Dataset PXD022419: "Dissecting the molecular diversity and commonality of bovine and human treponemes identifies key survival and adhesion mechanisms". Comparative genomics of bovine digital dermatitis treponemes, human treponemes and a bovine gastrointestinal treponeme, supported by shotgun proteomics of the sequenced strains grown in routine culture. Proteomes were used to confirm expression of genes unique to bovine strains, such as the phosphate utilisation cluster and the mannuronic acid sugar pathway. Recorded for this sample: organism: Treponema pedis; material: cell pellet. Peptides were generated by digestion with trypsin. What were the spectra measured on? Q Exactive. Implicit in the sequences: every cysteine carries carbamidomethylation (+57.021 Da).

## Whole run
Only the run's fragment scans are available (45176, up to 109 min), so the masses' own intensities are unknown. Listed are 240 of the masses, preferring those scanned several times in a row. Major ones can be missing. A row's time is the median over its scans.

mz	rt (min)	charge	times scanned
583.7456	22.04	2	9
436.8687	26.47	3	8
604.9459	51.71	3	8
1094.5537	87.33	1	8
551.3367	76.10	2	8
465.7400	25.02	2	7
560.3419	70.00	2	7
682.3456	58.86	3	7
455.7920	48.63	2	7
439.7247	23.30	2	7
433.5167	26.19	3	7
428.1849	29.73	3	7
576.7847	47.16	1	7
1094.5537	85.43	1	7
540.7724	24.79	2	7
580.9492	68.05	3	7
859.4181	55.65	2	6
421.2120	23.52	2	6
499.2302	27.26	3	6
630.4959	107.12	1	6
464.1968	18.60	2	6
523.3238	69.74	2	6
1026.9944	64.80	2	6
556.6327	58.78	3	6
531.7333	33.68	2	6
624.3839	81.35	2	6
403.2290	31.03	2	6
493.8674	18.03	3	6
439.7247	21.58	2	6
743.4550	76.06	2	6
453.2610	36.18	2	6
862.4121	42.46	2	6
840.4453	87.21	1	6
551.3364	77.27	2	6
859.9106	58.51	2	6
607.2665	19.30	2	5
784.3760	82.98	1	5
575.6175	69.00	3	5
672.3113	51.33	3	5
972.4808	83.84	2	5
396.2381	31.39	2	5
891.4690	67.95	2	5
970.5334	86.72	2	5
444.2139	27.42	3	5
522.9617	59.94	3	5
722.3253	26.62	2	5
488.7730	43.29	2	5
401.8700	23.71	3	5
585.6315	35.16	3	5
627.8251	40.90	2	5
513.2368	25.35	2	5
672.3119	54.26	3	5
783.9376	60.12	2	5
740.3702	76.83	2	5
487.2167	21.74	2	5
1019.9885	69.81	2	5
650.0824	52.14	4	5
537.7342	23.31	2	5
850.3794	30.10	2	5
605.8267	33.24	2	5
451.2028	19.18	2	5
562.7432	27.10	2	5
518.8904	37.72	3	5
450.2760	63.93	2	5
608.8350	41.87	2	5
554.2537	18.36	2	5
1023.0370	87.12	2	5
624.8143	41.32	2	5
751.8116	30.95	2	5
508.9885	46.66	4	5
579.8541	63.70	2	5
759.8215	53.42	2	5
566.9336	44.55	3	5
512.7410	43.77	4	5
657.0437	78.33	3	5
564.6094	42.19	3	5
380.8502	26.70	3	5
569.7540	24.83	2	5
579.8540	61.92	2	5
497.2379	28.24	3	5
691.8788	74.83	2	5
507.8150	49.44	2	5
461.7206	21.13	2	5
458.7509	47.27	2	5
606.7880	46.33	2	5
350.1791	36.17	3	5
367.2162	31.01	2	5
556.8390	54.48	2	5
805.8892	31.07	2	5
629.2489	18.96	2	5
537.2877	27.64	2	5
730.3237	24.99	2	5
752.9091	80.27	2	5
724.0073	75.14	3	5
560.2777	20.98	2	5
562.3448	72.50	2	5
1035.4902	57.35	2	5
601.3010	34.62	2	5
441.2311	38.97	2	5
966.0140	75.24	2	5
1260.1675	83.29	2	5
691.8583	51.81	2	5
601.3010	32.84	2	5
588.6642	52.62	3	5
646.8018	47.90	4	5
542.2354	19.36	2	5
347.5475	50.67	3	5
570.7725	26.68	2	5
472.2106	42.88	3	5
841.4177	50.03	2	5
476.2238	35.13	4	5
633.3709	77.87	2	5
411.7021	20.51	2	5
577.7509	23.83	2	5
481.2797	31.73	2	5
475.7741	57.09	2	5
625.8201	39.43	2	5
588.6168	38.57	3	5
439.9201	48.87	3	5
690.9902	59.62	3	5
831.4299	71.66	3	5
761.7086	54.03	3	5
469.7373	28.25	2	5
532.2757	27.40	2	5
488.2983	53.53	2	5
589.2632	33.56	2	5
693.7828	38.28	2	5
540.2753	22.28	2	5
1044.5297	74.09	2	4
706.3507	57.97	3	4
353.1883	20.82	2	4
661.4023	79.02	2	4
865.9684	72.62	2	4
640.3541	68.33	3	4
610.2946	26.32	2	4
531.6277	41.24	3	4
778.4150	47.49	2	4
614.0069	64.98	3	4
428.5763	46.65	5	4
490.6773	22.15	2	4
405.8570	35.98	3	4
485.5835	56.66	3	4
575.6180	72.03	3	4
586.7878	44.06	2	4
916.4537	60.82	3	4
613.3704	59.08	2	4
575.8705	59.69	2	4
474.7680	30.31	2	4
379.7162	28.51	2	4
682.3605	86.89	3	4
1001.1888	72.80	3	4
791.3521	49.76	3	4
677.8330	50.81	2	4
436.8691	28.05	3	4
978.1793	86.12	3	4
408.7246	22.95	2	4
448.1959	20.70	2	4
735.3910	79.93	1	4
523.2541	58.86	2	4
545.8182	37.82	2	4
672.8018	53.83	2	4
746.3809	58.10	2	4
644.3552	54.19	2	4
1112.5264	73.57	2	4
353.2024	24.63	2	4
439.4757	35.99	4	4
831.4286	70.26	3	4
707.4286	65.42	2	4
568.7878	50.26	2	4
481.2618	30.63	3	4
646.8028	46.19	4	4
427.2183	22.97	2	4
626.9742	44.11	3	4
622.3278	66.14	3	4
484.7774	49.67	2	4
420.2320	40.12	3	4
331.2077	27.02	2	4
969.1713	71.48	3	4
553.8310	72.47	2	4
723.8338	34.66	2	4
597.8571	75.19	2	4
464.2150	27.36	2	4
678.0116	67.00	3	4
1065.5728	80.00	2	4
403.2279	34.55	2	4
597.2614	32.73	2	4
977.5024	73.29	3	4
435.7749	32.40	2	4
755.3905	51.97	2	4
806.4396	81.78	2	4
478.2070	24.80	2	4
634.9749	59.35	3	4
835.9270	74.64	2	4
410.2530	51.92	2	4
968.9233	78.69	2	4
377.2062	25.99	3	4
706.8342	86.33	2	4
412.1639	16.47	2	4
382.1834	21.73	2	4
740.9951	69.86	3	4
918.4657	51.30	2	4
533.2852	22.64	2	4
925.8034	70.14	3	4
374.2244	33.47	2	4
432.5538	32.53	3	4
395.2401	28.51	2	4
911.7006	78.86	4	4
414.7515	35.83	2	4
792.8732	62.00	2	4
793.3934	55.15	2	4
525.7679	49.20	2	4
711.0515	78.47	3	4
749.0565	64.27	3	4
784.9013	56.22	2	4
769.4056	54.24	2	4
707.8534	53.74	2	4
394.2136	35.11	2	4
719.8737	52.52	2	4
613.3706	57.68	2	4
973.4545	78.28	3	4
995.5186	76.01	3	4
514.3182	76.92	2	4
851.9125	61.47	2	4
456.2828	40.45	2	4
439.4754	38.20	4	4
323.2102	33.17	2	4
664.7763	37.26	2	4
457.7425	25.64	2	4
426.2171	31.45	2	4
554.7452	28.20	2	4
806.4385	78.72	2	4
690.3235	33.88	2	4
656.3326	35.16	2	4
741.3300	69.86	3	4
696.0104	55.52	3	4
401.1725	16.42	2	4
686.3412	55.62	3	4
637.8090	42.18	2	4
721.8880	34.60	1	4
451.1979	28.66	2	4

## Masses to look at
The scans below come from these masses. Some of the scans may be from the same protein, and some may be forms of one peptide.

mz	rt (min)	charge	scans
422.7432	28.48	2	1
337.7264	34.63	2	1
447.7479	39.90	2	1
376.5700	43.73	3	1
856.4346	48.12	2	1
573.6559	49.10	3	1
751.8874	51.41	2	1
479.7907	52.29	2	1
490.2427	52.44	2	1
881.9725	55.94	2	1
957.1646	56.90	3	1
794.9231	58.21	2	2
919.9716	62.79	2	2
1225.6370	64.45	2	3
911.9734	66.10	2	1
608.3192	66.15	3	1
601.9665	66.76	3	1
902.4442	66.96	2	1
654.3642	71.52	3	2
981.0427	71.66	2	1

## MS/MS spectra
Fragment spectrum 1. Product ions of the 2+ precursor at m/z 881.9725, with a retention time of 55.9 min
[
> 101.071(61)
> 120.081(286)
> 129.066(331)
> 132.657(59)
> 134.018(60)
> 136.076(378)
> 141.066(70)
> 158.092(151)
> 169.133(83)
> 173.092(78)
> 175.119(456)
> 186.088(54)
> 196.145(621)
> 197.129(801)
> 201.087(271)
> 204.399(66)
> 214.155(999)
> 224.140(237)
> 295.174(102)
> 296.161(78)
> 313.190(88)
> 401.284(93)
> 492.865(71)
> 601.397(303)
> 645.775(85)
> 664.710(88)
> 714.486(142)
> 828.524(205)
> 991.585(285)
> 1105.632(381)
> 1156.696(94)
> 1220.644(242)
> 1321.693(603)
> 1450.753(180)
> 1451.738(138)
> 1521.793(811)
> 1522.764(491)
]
Fragment assignments:
175.119 y1 +R
401.284 y3 +IL
601.397 y5 +TV
714.486 y6 +I
828.524 y7 +N
991.585 y8 +Y
1105.632 y9 +N
1220.644 y10 +D
1321.693 y11 +T
1450.753 y12 +E
1521.793 y13 +A
313.190 b3 +QIA
158.092 y1-17
224.140 b2-18
295.174 b3-18
296.161 b3-17
101.071 a1
214.155 a2
173.092 int AE-28
201.087 int AE
136.076 immonium Y
Possible sequences:
- QIAETDNYNITVILR (confidence 99%)
Source protein: NAD-dependent epimerase/dehydratase domain-containing protein (TPE_1111, S5ZM07, Treponema pedis)

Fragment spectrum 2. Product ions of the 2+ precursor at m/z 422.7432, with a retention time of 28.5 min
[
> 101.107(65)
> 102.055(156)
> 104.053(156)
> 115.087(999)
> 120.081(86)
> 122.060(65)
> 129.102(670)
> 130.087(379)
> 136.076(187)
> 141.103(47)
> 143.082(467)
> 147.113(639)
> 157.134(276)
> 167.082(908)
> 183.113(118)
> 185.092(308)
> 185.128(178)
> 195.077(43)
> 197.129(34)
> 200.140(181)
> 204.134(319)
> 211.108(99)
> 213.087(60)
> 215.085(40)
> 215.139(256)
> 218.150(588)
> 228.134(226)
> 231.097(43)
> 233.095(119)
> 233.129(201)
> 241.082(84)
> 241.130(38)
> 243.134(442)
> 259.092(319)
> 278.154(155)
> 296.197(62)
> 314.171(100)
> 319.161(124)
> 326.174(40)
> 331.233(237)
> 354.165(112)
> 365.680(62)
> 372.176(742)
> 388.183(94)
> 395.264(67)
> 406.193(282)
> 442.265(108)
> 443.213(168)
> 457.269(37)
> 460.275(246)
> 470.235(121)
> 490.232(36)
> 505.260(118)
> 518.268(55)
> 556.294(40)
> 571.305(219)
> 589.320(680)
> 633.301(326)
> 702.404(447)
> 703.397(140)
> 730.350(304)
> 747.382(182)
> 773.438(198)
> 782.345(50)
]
Fragment assignments:
147.113 y1 +K
218.150 y2 +A
331.233 y3 +I
460.275 y4 +E
589.320 y5 +E
702.404 y6 +L
773.438 y7 +A
143.082 b2 +AA
129.102 y1-18
130.087 y1-17
200.140 y2-18
442.265 y4-18
571.305 y5-18
115.087 a2
314.171 int ALE
354.165 int LEE-18
372.176 int LEE
443.213 int ALEE
101.107 immonium K
102.055 immonium E
Possible sequences:
- AALEEIAK (confidence 99%)
Source protein: Large ribosomal subunit protein uL11 (rplK, S5ZS92, Treponema pedis)

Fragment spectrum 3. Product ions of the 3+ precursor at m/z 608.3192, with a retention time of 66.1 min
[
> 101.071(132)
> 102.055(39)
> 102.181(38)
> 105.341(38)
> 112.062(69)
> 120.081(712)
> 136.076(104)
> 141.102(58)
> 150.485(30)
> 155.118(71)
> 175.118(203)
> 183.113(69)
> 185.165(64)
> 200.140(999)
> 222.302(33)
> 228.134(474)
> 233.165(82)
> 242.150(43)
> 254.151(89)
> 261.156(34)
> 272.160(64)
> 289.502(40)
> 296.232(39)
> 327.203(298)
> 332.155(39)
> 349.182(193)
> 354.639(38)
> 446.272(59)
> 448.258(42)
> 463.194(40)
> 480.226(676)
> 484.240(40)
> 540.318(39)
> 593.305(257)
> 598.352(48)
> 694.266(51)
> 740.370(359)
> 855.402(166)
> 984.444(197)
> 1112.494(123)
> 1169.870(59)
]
Fragment assignments:
175.118 y1 +R
480.226 y4 +M[Oxidation]SA
593.305 y5 +I
740.370 y6 +F
855.402 y7 +D
984.444 y8 +E
1112.494 y9 +Q
228.134 b2 +NL
327.203 b3 +V
598.352 b6 +LGT
463.194 y4-17
200.140 a2
242.150 int LQ
254.151 int LGT-18
272.160 int LGT
101.071 immonium Q
102.055 immonium E
120.081 immonium F
Possible sequences:
- NLVLGTLQEDFIM[Oxidation]SAR (confidence 99%)
Source protein: ABC transporter permease (FUT82_05590, A0A0B7H2G6, Treponema phagedenis)

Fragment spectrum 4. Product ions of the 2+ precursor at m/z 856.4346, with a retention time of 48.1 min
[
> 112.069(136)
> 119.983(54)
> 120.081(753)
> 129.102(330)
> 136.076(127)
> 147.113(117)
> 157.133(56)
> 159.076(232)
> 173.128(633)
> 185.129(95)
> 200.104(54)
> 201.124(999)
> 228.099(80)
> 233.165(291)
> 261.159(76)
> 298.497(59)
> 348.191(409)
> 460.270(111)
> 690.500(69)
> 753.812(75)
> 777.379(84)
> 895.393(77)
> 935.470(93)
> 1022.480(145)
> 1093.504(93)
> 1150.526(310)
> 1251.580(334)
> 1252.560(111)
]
Fragment assignments:
147.113 y1 +K
460.270 y4 +EAL
777.379 y7 +MGE
1022.480 y10 +SGT
1093.504 y11 +A
1150.526 y12 +G
1251.580 y13 +T
201.124 b2 +TV
348.191 b3 +F
935.470 b10
129.102 y1-18
173.128 a2
157.133 int AL-28
159.076 int TG
185.129 int AL
233.165 int FI-28
261.159 int FI
120.081 immonium F
Possible sequences:
- TVFITGASGTMGEEALK (confidence 99%)
Source protein: NAD-dependent epimerase/dehydratase domain-containing protein (TPE_1111, S5ZM07, Treponema pedis)

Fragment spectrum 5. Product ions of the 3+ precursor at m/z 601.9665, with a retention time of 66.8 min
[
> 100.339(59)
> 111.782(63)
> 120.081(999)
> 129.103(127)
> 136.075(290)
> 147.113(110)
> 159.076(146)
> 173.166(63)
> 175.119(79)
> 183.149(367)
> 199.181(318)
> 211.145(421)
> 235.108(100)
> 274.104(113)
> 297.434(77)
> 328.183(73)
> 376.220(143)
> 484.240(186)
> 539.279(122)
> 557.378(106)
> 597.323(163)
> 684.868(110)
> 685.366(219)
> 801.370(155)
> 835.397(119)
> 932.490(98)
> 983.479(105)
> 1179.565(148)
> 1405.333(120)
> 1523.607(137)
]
Fragment assignments:
147.113 y1 +K
376.220 y4 +GAT
539.279 y5 +Y
801.370 y7 +DF
159.076 b2 +TG
274.104 b3 +D
484.240 b5 +PL
597.323 b6 +L
129.103 y1-18
183.149 int PL-28
211.145 int PL
120.081 immonium F
136.075 immonium Y
Possible sequences:
- TGDPLLTSAFDFYGATK (confidence 99%)
Source protein: NAD-dependent epimerase/dehydratase domain-containing protein (TPE_1111, S5ZM07, Treponema pedis)

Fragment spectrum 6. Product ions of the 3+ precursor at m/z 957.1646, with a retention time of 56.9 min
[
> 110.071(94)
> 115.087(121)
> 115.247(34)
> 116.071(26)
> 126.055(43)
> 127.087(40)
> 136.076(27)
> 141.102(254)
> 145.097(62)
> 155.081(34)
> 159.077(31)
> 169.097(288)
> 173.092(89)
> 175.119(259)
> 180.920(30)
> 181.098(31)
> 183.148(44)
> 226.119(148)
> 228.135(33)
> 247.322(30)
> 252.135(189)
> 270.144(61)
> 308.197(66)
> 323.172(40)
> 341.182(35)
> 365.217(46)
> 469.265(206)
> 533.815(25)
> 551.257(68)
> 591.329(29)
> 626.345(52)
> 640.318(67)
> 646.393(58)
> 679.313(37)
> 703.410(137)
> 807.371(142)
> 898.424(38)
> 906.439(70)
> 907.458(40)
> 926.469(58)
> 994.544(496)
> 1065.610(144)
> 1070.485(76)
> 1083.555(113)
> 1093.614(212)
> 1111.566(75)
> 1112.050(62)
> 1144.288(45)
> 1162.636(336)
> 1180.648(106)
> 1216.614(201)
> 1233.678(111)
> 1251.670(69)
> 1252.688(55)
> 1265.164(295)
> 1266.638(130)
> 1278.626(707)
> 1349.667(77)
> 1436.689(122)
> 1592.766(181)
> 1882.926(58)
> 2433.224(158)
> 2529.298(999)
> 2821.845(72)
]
Fragment assignments:
175.119 y1 +R
551.257 y4 +FND
679.313 y5 +Q
807.371 y6 +Q
906.439 y7 +V
1278.626 y10 +PQF
1349.667 y11 +A
1436.689 y12 +S
1592.766 y14 +GV
1111.566 y21^2
1216.614 y23^2 +PI
2529.298 y24 +P
1265.164 y24^2
173.092 b2 +AT
270.144 b3 +P
341.182 b4 +A
155.081 b2-18
252.135 b3-18
323.172 b4-18
145.097 a2
141.102 int PA-28
159.077 int SA
169.097 int PA
226.119 int PQ
228.135 int VQ
308.197 int PPI
365.217 int PPIG
110.071 immonium H
Possible sequences:
- ATPAPPIGPALGPHGVSAPQFVQQFNDR (confidence 98%)
Source protein: Large ribosomal subunit protein uL11 (rplK, S5ZS92, Treponema pedis)

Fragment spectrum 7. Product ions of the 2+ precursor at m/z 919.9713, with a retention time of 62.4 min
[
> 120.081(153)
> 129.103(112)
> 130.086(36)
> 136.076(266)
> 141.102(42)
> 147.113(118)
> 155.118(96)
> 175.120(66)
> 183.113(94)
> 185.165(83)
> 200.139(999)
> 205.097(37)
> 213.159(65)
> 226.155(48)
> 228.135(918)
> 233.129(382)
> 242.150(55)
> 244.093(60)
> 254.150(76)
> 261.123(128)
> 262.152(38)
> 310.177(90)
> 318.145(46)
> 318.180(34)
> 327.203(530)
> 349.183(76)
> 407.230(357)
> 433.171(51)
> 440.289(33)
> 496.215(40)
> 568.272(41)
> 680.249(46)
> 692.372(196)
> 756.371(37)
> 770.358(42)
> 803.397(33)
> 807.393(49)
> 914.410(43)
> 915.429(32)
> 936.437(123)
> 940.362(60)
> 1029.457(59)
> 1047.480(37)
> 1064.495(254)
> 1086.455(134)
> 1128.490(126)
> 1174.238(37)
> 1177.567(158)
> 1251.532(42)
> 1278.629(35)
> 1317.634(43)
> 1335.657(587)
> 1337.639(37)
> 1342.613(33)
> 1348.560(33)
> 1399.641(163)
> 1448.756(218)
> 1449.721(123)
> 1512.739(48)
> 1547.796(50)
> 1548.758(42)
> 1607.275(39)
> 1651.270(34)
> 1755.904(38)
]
Compared with scan 3, this peptide measures about 15.99 Da heavier. Recurring here: that scan's b2, b3 and y1. Moved by the same mass: that scan's y4 to 496.215, y6 to 756.371, y9 to 1128.490.
Fragment assignments:
175.120 y1 +R
496.215 y4 +M[Dioxidation]SA
756.371 y6 +FI
1128.490 y9 +QED
1342.613 y11 +TL
1399.641 y12 +G
1512.739 y13 +L
228.135 b2 +NL
327.203 b3 +V
440.289 b4 +L
310.177 b3-17
200.139 a2
120.081 immonium F
Possible sequences:
- NLVLGTLQEDFIM[Dioxidation]SAR (confidence 90%)
Source protein: ABC transporter permease (FUT82_05590, A0A0B7H2G6, Treponema phagedenis)

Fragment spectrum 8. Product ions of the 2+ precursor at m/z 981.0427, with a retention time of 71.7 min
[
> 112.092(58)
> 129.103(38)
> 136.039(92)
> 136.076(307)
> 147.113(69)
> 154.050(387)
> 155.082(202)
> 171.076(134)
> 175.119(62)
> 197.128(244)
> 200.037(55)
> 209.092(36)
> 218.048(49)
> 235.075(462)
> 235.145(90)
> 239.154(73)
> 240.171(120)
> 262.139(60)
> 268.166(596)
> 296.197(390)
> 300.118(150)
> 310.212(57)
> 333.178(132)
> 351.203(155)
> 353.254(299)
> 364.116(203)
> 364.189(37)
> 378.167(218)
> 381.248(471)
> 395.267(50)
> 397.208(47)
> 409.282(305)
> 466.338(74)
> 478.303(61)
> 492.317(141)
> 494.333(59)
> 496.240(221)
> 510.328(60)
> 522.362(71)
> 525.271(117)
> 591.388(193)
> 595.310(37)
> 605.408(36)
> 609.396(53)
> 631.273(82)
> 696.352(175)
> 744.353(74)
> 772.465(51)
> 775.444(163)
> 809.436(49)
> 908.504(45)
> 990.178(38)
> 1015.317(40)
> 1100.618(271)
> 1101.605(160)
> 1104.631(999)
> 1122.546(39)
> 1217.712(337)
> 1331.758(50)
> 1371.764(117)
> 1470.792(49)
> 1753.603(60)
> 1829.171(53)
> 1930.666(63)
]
Fragment assignments:
147.113 y1 +K
262.139 y2 +D
333.178 y3 +A
496.240 y4 +Y
595.310 y5 +V
696.352 y6 +T
809.436 y7 +I
908.504 y8 +V
1104.631 y10 +PV
1217.712 y11 +I
235.075 b2 +SM[Oxidation]
364.116 b3 +E
631.273 b6 +PGL
744.353 b7 +I
129.103 y1-18
171.076 b2-64
300.118 b3-64
268.166 int PGL
296.197 int PVV
310.212 int IPV
364.189 int TVY
381.248 int PGLI
397.208 int EPGL
409.282 int IPVV
494.333 int PGLII
510.328 int PVVIT
591.388 int PGLIIP
609.396 int PVVITV
136.076 immonium Y
Possible sequences:
- SM[Oxidation]EPGLIIPVVITVYADK (confidence 99%)
Source protein: Large ribosomal subunit protein uL11 (rplK, S5ZS92, Treponema pedis)

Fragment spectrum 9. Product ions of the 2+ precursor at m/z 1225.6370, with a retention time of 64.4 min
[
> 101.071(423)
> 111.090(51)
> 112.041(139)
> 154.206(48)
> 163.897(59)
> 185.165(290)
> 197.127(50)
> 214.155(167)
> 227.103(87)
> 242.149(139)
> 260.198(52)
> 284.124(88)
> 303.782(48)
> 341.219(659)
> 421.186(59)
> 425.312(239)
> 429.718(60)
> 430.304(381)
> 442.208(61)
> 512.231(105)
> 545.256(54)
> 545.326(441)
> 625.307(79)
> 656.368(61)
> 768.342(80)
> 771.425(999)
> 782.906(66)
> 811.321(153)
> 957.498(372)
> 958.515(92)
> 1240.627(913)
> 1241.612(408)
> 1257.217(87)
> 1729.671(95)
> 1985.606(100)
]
Fragment assignments: nothing assigned
Possible sequences: none found

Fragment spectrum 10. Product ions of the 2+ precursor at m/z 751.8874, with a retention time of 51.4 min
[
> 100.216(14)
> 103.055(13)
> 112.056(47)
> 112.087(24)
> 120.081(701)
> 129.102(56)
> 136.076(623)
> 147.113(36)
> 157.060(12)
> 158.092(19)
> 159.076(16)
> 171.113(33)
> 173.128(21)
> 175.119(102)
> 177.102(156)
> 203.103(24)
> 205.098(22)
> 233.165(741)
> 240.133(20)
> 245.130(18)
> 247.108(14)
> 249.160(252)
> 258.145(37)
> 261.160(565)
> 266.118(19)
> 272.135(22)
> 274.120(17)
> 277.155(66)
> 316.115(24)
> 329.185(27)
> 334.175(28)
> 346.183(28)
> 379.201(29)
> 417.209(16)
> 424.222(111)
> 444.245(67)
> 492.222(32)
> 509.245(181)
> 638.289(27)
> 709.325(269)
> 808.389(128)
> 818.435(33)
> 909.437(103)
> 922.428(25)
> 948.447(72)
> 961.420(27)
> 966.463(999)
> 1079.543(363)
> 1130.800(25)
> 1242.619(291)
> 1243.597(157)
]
Fragment assignments:
175.119 y1 +R
346.183 y3 +GN
509.245 y4 +Y
638.289 y5 +E
709.325 y6 +A
808.389 y7 +V
909.437 y8 +T
966.463 y9 +G
1079.543 y10 +I
1242.619 y11 +Y
261.160 b2 +FI
424.222 b3 +Y
158.092 y1-17
272.135 y2-17
492.222 y4-17
948.447 y9-18
233.165 a2
159.076 int GT
171.113 int IG
240.133 int GTV-18
249.160 int IY-28
258.145 int GTV
277.155 int IY
334.175 int YIG
112.087 immonium R-17
120.081 immonium F
136.076 immonium Y
Possible sequences:
- FIYIGTVAEYGNR (confidence 99%)
Source protein: NAD-dependent epimerase/dehydratase domain-containing protein (TPE_1111, S5ZM07, Treponema pedis)

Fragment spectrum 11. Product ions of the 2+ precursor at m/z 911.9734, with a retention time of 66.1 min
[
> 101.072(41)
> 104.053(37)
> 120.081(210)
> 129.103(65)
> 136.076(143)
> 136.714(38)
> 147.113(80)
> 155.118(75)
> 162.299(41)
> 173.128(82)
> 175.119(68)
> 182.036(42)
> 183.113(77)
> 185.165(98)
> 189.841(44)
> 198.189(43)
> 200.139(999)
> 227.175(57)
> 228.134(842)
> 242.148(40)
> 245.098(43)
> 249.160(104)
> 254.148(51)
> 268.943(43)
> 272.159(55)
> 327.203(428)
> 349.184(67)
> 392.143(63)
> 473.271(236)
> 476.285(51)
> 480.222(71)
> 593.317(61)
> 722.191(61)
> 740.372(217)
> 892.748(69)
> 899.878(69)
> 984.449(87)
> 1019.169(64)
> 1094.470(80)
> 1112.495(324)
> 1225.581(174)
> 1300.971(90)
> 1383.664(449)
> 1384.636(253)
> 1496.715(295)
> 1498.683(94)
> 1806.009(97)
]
The same neutral mass as scan 3, at another charge and at about the same time. Recurring here: scan 3's b2, b3, y1, y4, y5, y6, y8 and y9.
Fragment assignments:
175.119 y1 +R
480.222 y4 +M[Oxidation]SA
593.317 y5 +I
740.372 y6 +F
984.449 y8 +ED
1112.495 y9 +Q
1225.581 y10 +L
1383.664 y12 +GT
1496.715 y13 +L
228.134 b2 +NL
327.203 b3 +V
200.139 a2
242.148 int LQ
254.148 int LGT-18
272.159 int LGT
392.143 int EDF
101.072 immonium Q
104.053 immonium M
120.081 immonium F
Possible sequences:
- NLVLGTLQEDFIM[Oxidation]SAR (confidence 99%)
Source protein: ABC transporter permease (FUT82_05590, A0A0B7H2G6, Treponema phagedenis)

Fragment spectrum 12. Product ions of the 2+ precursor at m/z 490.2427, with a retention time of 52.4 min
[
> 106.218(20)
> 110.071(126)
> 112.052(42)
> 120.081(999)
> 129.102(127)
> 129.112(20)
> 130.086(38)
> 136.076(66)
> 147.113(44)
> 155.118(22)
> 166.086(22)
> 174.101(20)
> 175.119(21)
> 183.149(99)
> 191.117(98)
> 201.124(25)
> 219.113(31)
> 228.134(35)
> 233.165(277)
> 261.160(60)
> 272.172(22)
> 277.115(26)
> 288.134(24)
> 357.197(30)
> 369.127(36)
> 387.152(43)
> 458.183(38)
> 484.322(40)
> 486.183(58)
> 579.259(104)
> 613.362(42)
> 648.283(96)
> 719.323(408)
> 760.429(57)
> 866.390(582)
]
Fragment assignments:
147.113 y1 +K
261.160 y2 +N
866.390 y7
201.124 b2 +LS
719.323 b6
129.102 y1-18
130.086 y1-17
Possible sequences:
- LSLEEM[Oxidation]NK (confidence 40%)
Source protein: 1-deoxy-D-xylulose-5-phosphate synthase (HNP76_001361, A0A7W8LM40, Treponema ruminis), if the peptide is right

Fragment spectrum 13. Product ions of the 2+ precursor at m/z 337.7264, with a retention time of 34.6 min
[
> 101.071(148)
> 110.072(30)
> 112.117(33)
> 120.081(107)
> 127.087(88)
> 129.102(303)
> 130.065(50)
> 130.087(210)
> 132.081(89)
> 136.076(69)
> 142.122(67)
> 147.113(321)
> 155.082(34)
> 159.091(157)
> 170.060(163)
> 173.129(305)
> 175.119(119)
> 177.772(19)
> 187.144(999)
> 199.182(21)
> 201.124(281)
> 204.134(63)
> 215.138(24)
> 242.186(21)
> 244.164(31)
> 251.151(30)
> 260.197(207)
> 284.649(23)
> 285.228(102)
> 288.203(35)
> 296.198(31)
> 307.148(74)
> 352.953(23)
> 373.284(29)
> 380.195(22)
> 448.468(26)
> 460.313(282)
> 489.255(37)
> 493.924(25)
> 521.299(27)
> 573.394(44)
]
Fragment assignments: nothing assigned
Possible sequences: unassigned

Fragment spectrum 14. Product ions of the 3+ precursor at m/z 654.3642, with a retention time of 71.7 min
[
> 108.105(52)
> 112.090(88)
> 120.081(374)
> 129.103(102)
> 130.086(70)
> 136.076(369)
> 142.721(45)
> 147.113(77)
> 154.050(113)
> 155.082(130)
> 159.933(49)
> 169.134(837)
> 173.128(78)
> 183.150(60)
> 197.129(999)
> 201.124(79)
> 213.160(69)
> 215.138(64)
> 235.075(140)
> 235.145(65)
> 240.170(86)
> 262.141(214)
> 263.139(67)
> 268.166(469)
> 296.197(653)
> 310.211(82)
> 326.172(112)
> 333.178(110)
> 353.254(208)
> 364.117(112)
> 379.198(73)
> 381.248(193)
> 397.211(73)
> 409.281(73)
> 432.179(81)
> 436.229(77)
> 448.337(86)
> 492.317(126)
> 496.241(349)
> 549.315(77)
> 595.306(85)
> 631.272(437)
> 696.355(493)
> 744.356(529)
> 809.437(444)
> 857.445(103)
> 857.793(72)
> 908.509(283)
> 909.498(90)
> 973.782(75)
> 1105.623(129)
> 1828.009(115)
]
The same neutral mass as scan 8, in a different charge state and at about the same time. Recurring here: scan 8's y1, y2, y3, y4, y5, y6, y7 and y8.
Fragment assignments:
147.113 y1 +K
262.141 y2 +D
333.178 y3 +A
496.241 y4 +Y
595.306 y5 +V
696.355 y6 +T
809.437 y7 +I
908.509 y8 +V
235.075 b2 +SM[Oxidation]
364.117 b3 +E
631.272 b6 +PGL
744.356 b7 +I
857.445 b8 +I
129.103 y1-18
130.086 y1-17
268.166 int PGL
296.197 int PVV
310.211 int IPV
381.248 int PGLI
397.211 int EPGL
409.281 int IPVV
136.076 immonium Y
Possible sequences:
- SM[Oxidation]EPGLIIPVVITVYADK (confidence 99%)
Source protein: Large ribosomal subunit protein uL11 (rplK, S5ZS92, Treponema pedis)

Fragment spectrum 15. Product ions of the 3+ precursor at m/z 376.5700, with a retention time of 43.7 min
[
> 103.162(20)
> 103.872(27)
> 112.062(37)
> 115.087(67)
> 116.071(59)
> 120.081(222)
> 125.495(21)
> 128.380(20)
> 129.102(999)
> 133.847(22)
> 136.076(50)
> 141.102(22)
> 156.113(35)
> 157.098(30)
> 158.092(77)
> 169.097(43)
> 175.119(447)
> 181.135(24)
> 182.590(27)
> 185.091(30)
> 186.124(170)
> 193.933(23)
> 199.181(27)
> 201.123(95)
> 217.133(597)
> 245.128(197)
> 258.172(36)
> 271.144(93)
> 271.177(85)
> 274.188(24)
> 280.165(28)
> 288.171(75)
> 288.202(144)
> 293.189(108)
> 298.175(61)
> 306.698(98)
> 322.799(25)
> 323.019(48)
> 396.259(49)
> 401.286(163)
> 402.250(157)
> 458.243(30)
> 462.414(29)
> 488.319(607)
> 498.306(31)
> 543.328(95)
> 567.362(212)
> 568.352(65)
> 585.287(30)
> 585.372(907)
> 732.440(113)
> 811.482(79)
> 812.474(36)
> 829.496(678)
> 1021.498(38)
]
Fragment assignments:
175.119 y1 +R
288.202 y2 +I
401.286 y3 +L
488.319 y4 +S
585.372 y5 +P
293.189 y5^2
732.440 y6 +F
829.496 y7 +P
396.259 b4
543.328 b5 +F
158.092 y1-17
271.177 y2-17
567.362 y5-18
811.482 y7-18
141.102 b3-18^2
157.098 int PS-28
185.091 int PS
186.124 int GK
201.123 int SL
217.133 int PF-28
245.128 int PF
280.165 int PSL-18
298.175 int PSL
120.081 immonium F
Possible sequences:
- LGKPFPSLIR (confidence 99%)
Source protein: NAD-dependent epimerase/dehydratase domain-containing protein (TPE_1111, S5ZM07, Treponema pedis)

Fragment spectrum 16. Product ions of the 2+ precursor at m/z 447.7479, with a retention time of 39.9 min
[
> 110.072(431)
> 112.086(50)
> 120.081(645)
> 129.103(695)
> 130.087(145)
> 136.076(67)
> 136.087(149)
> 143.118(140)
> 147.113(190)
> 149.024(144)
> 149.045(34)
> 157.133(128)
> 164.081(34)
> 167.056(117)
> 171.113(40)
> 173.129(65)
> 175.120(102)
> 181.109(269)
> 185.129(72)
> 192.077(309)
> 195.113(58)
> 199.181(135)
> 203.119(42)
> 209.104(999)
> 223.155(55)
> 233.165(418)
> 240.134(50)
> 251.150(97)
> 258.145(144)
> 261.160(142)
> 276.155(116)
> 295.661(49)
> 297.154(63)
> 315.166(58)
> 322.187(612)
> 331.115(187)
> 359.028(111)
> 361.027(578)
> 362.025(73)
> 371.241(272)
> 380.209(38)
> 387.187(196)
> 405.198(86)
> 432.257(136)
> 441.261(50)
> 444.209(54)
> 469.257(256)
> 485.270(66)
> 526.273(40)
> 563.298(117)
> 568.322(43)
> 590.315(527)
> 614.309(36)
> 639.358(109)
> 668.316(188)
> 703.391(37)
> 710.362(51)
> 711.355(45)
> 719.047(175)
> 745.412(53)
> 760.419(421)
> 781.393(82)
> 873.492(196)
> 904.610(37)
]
Fragment assignments:
175.120 y1 +R
432.257 y4 +VAS
563.298 y5 +M
710.362 y6 +F
185.129 b2 +IA
157.133 a2
112.086 immonium R-17
120.081 immonium F
Possible sequences:
- IAFMVASR (confidence 90%)
Source protein: a variant or close relative of DNA translocase ftsK (HMPREF9195_00647, A0AA87TFU3, Treponema medium)
Further peaks fit a co-eluting peptide: AHLFIGLGKEEK (3+, m/z 447.92): y1 147.113, b2 209.104, y2 276.155, b3 322.187, y3 405.198, b4 469.257, y5 590.315, b6 639.358, y7 760.419

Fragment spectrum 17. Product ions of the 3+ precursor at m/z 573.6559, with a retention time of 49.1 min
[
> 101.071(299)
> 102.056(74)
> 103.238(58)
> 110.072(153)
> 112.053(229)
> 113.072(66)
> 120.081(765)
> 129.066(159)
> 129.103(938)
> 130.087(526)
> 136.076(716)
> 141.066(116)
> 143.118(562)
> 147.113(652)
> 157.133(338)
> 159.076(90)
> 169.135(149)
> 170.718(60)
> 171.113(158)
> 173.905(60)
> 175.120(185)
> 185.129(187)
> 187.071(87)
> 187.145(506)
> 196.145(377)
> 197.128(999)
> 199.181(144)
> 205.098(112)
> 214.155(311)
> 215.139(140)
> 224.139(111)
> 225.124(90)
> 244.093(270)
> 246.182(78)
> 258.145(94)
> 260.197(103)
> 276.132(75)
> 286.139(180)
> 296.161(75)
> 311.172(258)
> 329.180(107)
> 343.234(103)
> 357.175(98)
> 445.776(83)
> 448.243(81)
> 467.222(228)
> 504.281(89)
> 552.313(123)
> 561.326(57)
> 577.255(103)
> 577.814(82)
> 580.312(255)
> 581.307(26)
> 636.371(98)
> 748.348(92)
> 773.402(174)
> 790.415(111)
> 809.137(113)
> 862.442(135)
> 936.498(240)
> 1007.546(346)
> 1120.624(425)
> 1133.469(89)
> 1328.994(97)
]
Fragment assignments: nothing assigned
Possible sequences: no peptide assigned

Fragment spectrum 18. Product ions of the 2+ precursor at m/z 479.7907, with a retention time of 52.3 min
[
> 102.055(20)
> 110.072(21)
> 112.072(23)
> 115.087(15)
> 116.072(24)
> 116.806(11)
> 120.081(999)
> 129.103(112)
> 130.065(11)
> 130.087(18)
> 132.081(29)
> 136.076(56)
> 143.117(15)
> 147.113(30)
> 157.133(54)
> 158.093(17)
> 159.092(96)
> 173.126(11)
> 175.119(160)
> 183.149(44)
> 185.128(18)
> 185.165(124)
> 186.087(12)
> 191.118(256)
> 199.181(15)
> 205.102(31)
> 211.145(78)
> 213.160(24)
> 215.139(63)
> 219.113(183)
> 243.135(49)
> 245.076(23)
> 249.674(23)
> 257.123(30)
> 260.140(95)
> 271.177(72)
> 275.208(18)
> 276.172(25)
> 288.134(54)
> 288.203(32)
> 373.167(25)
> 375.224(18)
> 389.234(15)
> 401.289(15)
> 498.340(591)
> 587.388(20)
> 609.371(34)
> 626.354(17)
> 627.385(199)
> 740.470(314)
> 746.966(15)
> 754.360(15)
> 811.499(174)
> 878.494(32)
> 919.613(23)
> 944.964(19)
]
Fragment assignments:
175.119 y1 +R
288.203 y2 +L
401.289 y3 +L
498.340 y4 +P
249.674 y4^2
627.385 y5 +E
740.470 y6 +I
811.499 y7 +A
219.113 b2 +FA
158.093 y1-17
271.177 y2-17
609.371 y5-18
191.118 a2
157.133 int AI-28
183.149 int PL-28
185.128 int AI
211.145 int PL
215.139 int IE-28
243.135 int IE
102.055 immonium E
120.081 immonium F
Possible sequences:
- FAIEPLLR (confidence 99%)
Source protein: NAD-dependent epimerase/dehydratase domain-containing protein (TPE_1111, S5ZM07, Treponema pedis)

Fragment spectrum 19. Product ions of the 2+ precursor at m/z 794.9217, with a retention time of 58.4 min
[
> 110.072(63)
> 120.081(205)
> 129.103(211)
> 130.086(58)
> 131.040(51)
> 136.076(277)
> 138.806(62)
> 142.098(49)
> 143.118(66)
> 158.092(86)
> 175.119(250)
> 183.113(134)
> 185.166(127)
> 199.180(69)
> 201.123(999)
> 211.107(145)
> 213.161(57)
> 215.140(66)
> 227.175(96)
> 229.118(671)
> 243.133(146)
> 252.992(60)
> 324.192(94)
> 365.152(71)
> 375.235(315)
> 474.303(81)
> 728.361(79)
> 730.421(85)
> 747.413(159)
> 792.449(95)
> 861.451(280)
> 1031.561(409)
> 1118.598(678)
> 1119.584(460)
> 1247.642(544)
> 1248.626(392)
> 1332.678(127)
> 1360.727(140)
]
Fragment assignments:
175.119 y1 +R
375.235 y3 +SL
474.303 y4 +V
747.413 y6 +SW
861.451 y7 +N
1031.561 y9 +GL
1118.598 y10 +S
1247.642 y11 +E
1360.727 y12 +I
229.118 b2 +EV
158.092 y1-17
211.107 b2-18
324.192 b3-18
201.123 a2
185.166 int VI-28
213.161 int VI
215.140 int IE-28
243.133 int IE
Possible sequences:
- EVIESGLNSWVSLR (confidence 99%)
Source protein: NAD-dependent epimerase/dehydratase domain-containing protein (TPE_1111, S5ZM07, Treponema pedis)

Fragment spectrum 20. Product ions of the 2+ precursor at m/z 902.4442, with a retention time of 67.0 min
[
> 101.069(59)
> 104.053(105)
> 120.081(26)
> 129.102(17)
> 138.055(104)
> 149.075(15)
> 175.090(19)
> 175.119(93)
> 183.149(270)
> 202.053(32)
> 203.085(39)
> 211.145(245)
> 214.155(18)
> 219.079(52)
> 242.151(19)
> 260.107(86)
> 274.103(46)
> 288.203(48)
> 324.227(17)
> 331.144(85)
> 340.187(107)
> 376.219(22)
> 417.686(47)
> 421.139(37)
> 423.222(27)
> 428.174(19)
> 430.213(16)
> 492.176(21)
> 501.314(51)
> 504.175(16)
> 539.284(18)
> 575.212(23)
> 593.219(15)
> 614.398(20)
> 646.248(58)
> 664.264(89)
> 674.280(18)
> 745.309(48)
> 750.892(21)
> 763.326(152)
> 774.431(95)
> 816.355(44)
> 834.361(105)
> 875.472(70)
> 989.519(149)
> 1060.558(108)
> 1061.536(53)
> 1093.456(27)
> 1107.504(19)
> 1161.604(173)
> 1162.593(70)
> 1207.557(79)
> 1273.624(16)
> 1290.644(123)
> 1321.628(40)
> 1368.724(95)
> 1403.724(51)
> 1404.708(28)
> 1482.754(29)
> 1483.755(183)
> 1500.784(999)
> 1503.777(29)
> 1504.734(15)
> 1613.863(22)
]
Same neutral mass as scan 5, in a different charge state and at about the same time. The peaks in common include scan 5's b3, y4 and y5.
Fragment assignments:
376.219 y4
539.284 y5 +Y
1207.557 y11
274.103 b3 +TGD
129.102 y1-18
120.081 immonium F
Possible sequences:
- TGDPLLTSAFDFYGATK (confidence 90%)
Source protein: NAD-dependent epimerase/dehydratase domain-containing protein (TPE_1111, S5ZM07, Treponema pedis)
Further peaks fit a co-eluting peptide: AM[Oxidation]SDATAVAMQIPLETANTCLNVLR (3+, m/z 902.78): y1 175.119, b2 219.079, y2 288.203, b4 421.139, b5 492.176, y4 501.314, b6 593.219, y5 614.398, b7 664.264, b8 763.326, y6 774.431, b9 834.361, y7 875.472, y8 989.519, y9 1060.558, y10 1161.604, y11 1290.644, y12 1403.724, y13 1500.784, y14 1613.863

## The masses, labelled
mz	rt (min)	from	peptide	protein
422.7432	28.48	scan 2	AALEEIAK	rplK
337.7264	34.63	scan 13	unlabelled	-
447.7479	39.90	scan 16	IAFMVASR	a variant or close relative of DNA translocase ftsK (A0AA87TFU3)
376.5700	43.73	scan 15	LGKPFPSLIR	NAD-dependent epimerase/dehydratase domain-containing protein (S5ZM07)
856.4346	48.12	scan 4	TVFITGASGTMGEEALK	NAD-dependent epimerase/dehydratase domain-containing protein (S5ZM07)
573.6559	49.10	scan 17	unlabelled	-
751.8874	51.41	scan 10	FIYIGTVAEYGNR	NAD-dependent epimerase/dehydratase domain-containing protein (S5ZM07)
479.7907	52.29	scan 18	FAIEPLLR	NAD-dependent epimerase/dehydratase domain-containing protein (S5ZM07)
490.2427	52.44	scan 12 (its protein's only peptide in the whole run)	LSLEEM[Oxidation]NK (only a guess)	1-deoxy-D-xylulose-5-phosphate synthase (A0A7W8LM40), if the peptide is right (rests on one peptide)
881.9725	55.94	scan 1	QIAETDNYNITVILR	NAD-dependent epimerase/dehydratase domain-containing protein (S5ZM07)
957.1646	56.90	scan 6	ATPAPPIGPALGPHGVSAPQFVQQFNDR	rplK
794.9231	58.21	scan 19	EVIESGLNSWVSLR	NAD-dependent epimerase/dehydratase domain-containing protein (S5ZM07)
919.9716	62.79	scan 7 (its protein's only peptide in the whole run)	NLVLGTLQEDFIM[Dioxidation]SAR	ABC transporter permease (A0A0B7H2G6) (rests on one peptide)
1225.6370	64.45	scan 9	unlabelled	-
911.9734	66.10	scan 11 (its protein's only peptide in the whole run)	NLVLGTLQEDFIM[Oxidation]SAR	ABC transporter permease (A0A0B7H2G6) (rests on one peptide)
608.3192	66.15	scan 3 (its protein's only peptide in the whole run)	NLVLGTLQEDFIM[Oxidation]SAR	ABC transporter permease (A0A0B7H2G6) (rests on one peptide)
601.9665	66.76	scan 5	TGDPLLTSAFDFYGATK	NAD-dependent epimerase/dehydratase domain-containing protein (S5ZM07)
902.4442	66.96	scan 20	TGDPLLTSAFDFYGATK	NAD-dependent epimerase/dehydratase domain-containing protein (S5ZM07)
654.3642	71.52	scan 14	SM[Oxidation]EPGLIIPVVITVYADK	rplK
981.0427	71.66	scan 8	SM[Oxidation]EPGLIIPVVITVYADK	rplK

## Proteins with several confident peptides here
- Scans 1, 4, 5, 10, 15, 18, 19 and 20: 7 peptides of NAD-dependent epimerase/dehydratase domain-containing protein (TPE_1111, S5ZM07, Treponema pedis). These scans cover residues 4-35, 122-134, 143-159, 165-178, 318-327 and 329-336 of its 519 residues.
- Scans 2, 6, 8 and 14: 3 peptides of Large ribosomal subunit protein uL11 (rplK, S5ZS92, Treponema pedis). These scans cover residues 7-34, 37-54 and 93-100 of its 131 residues.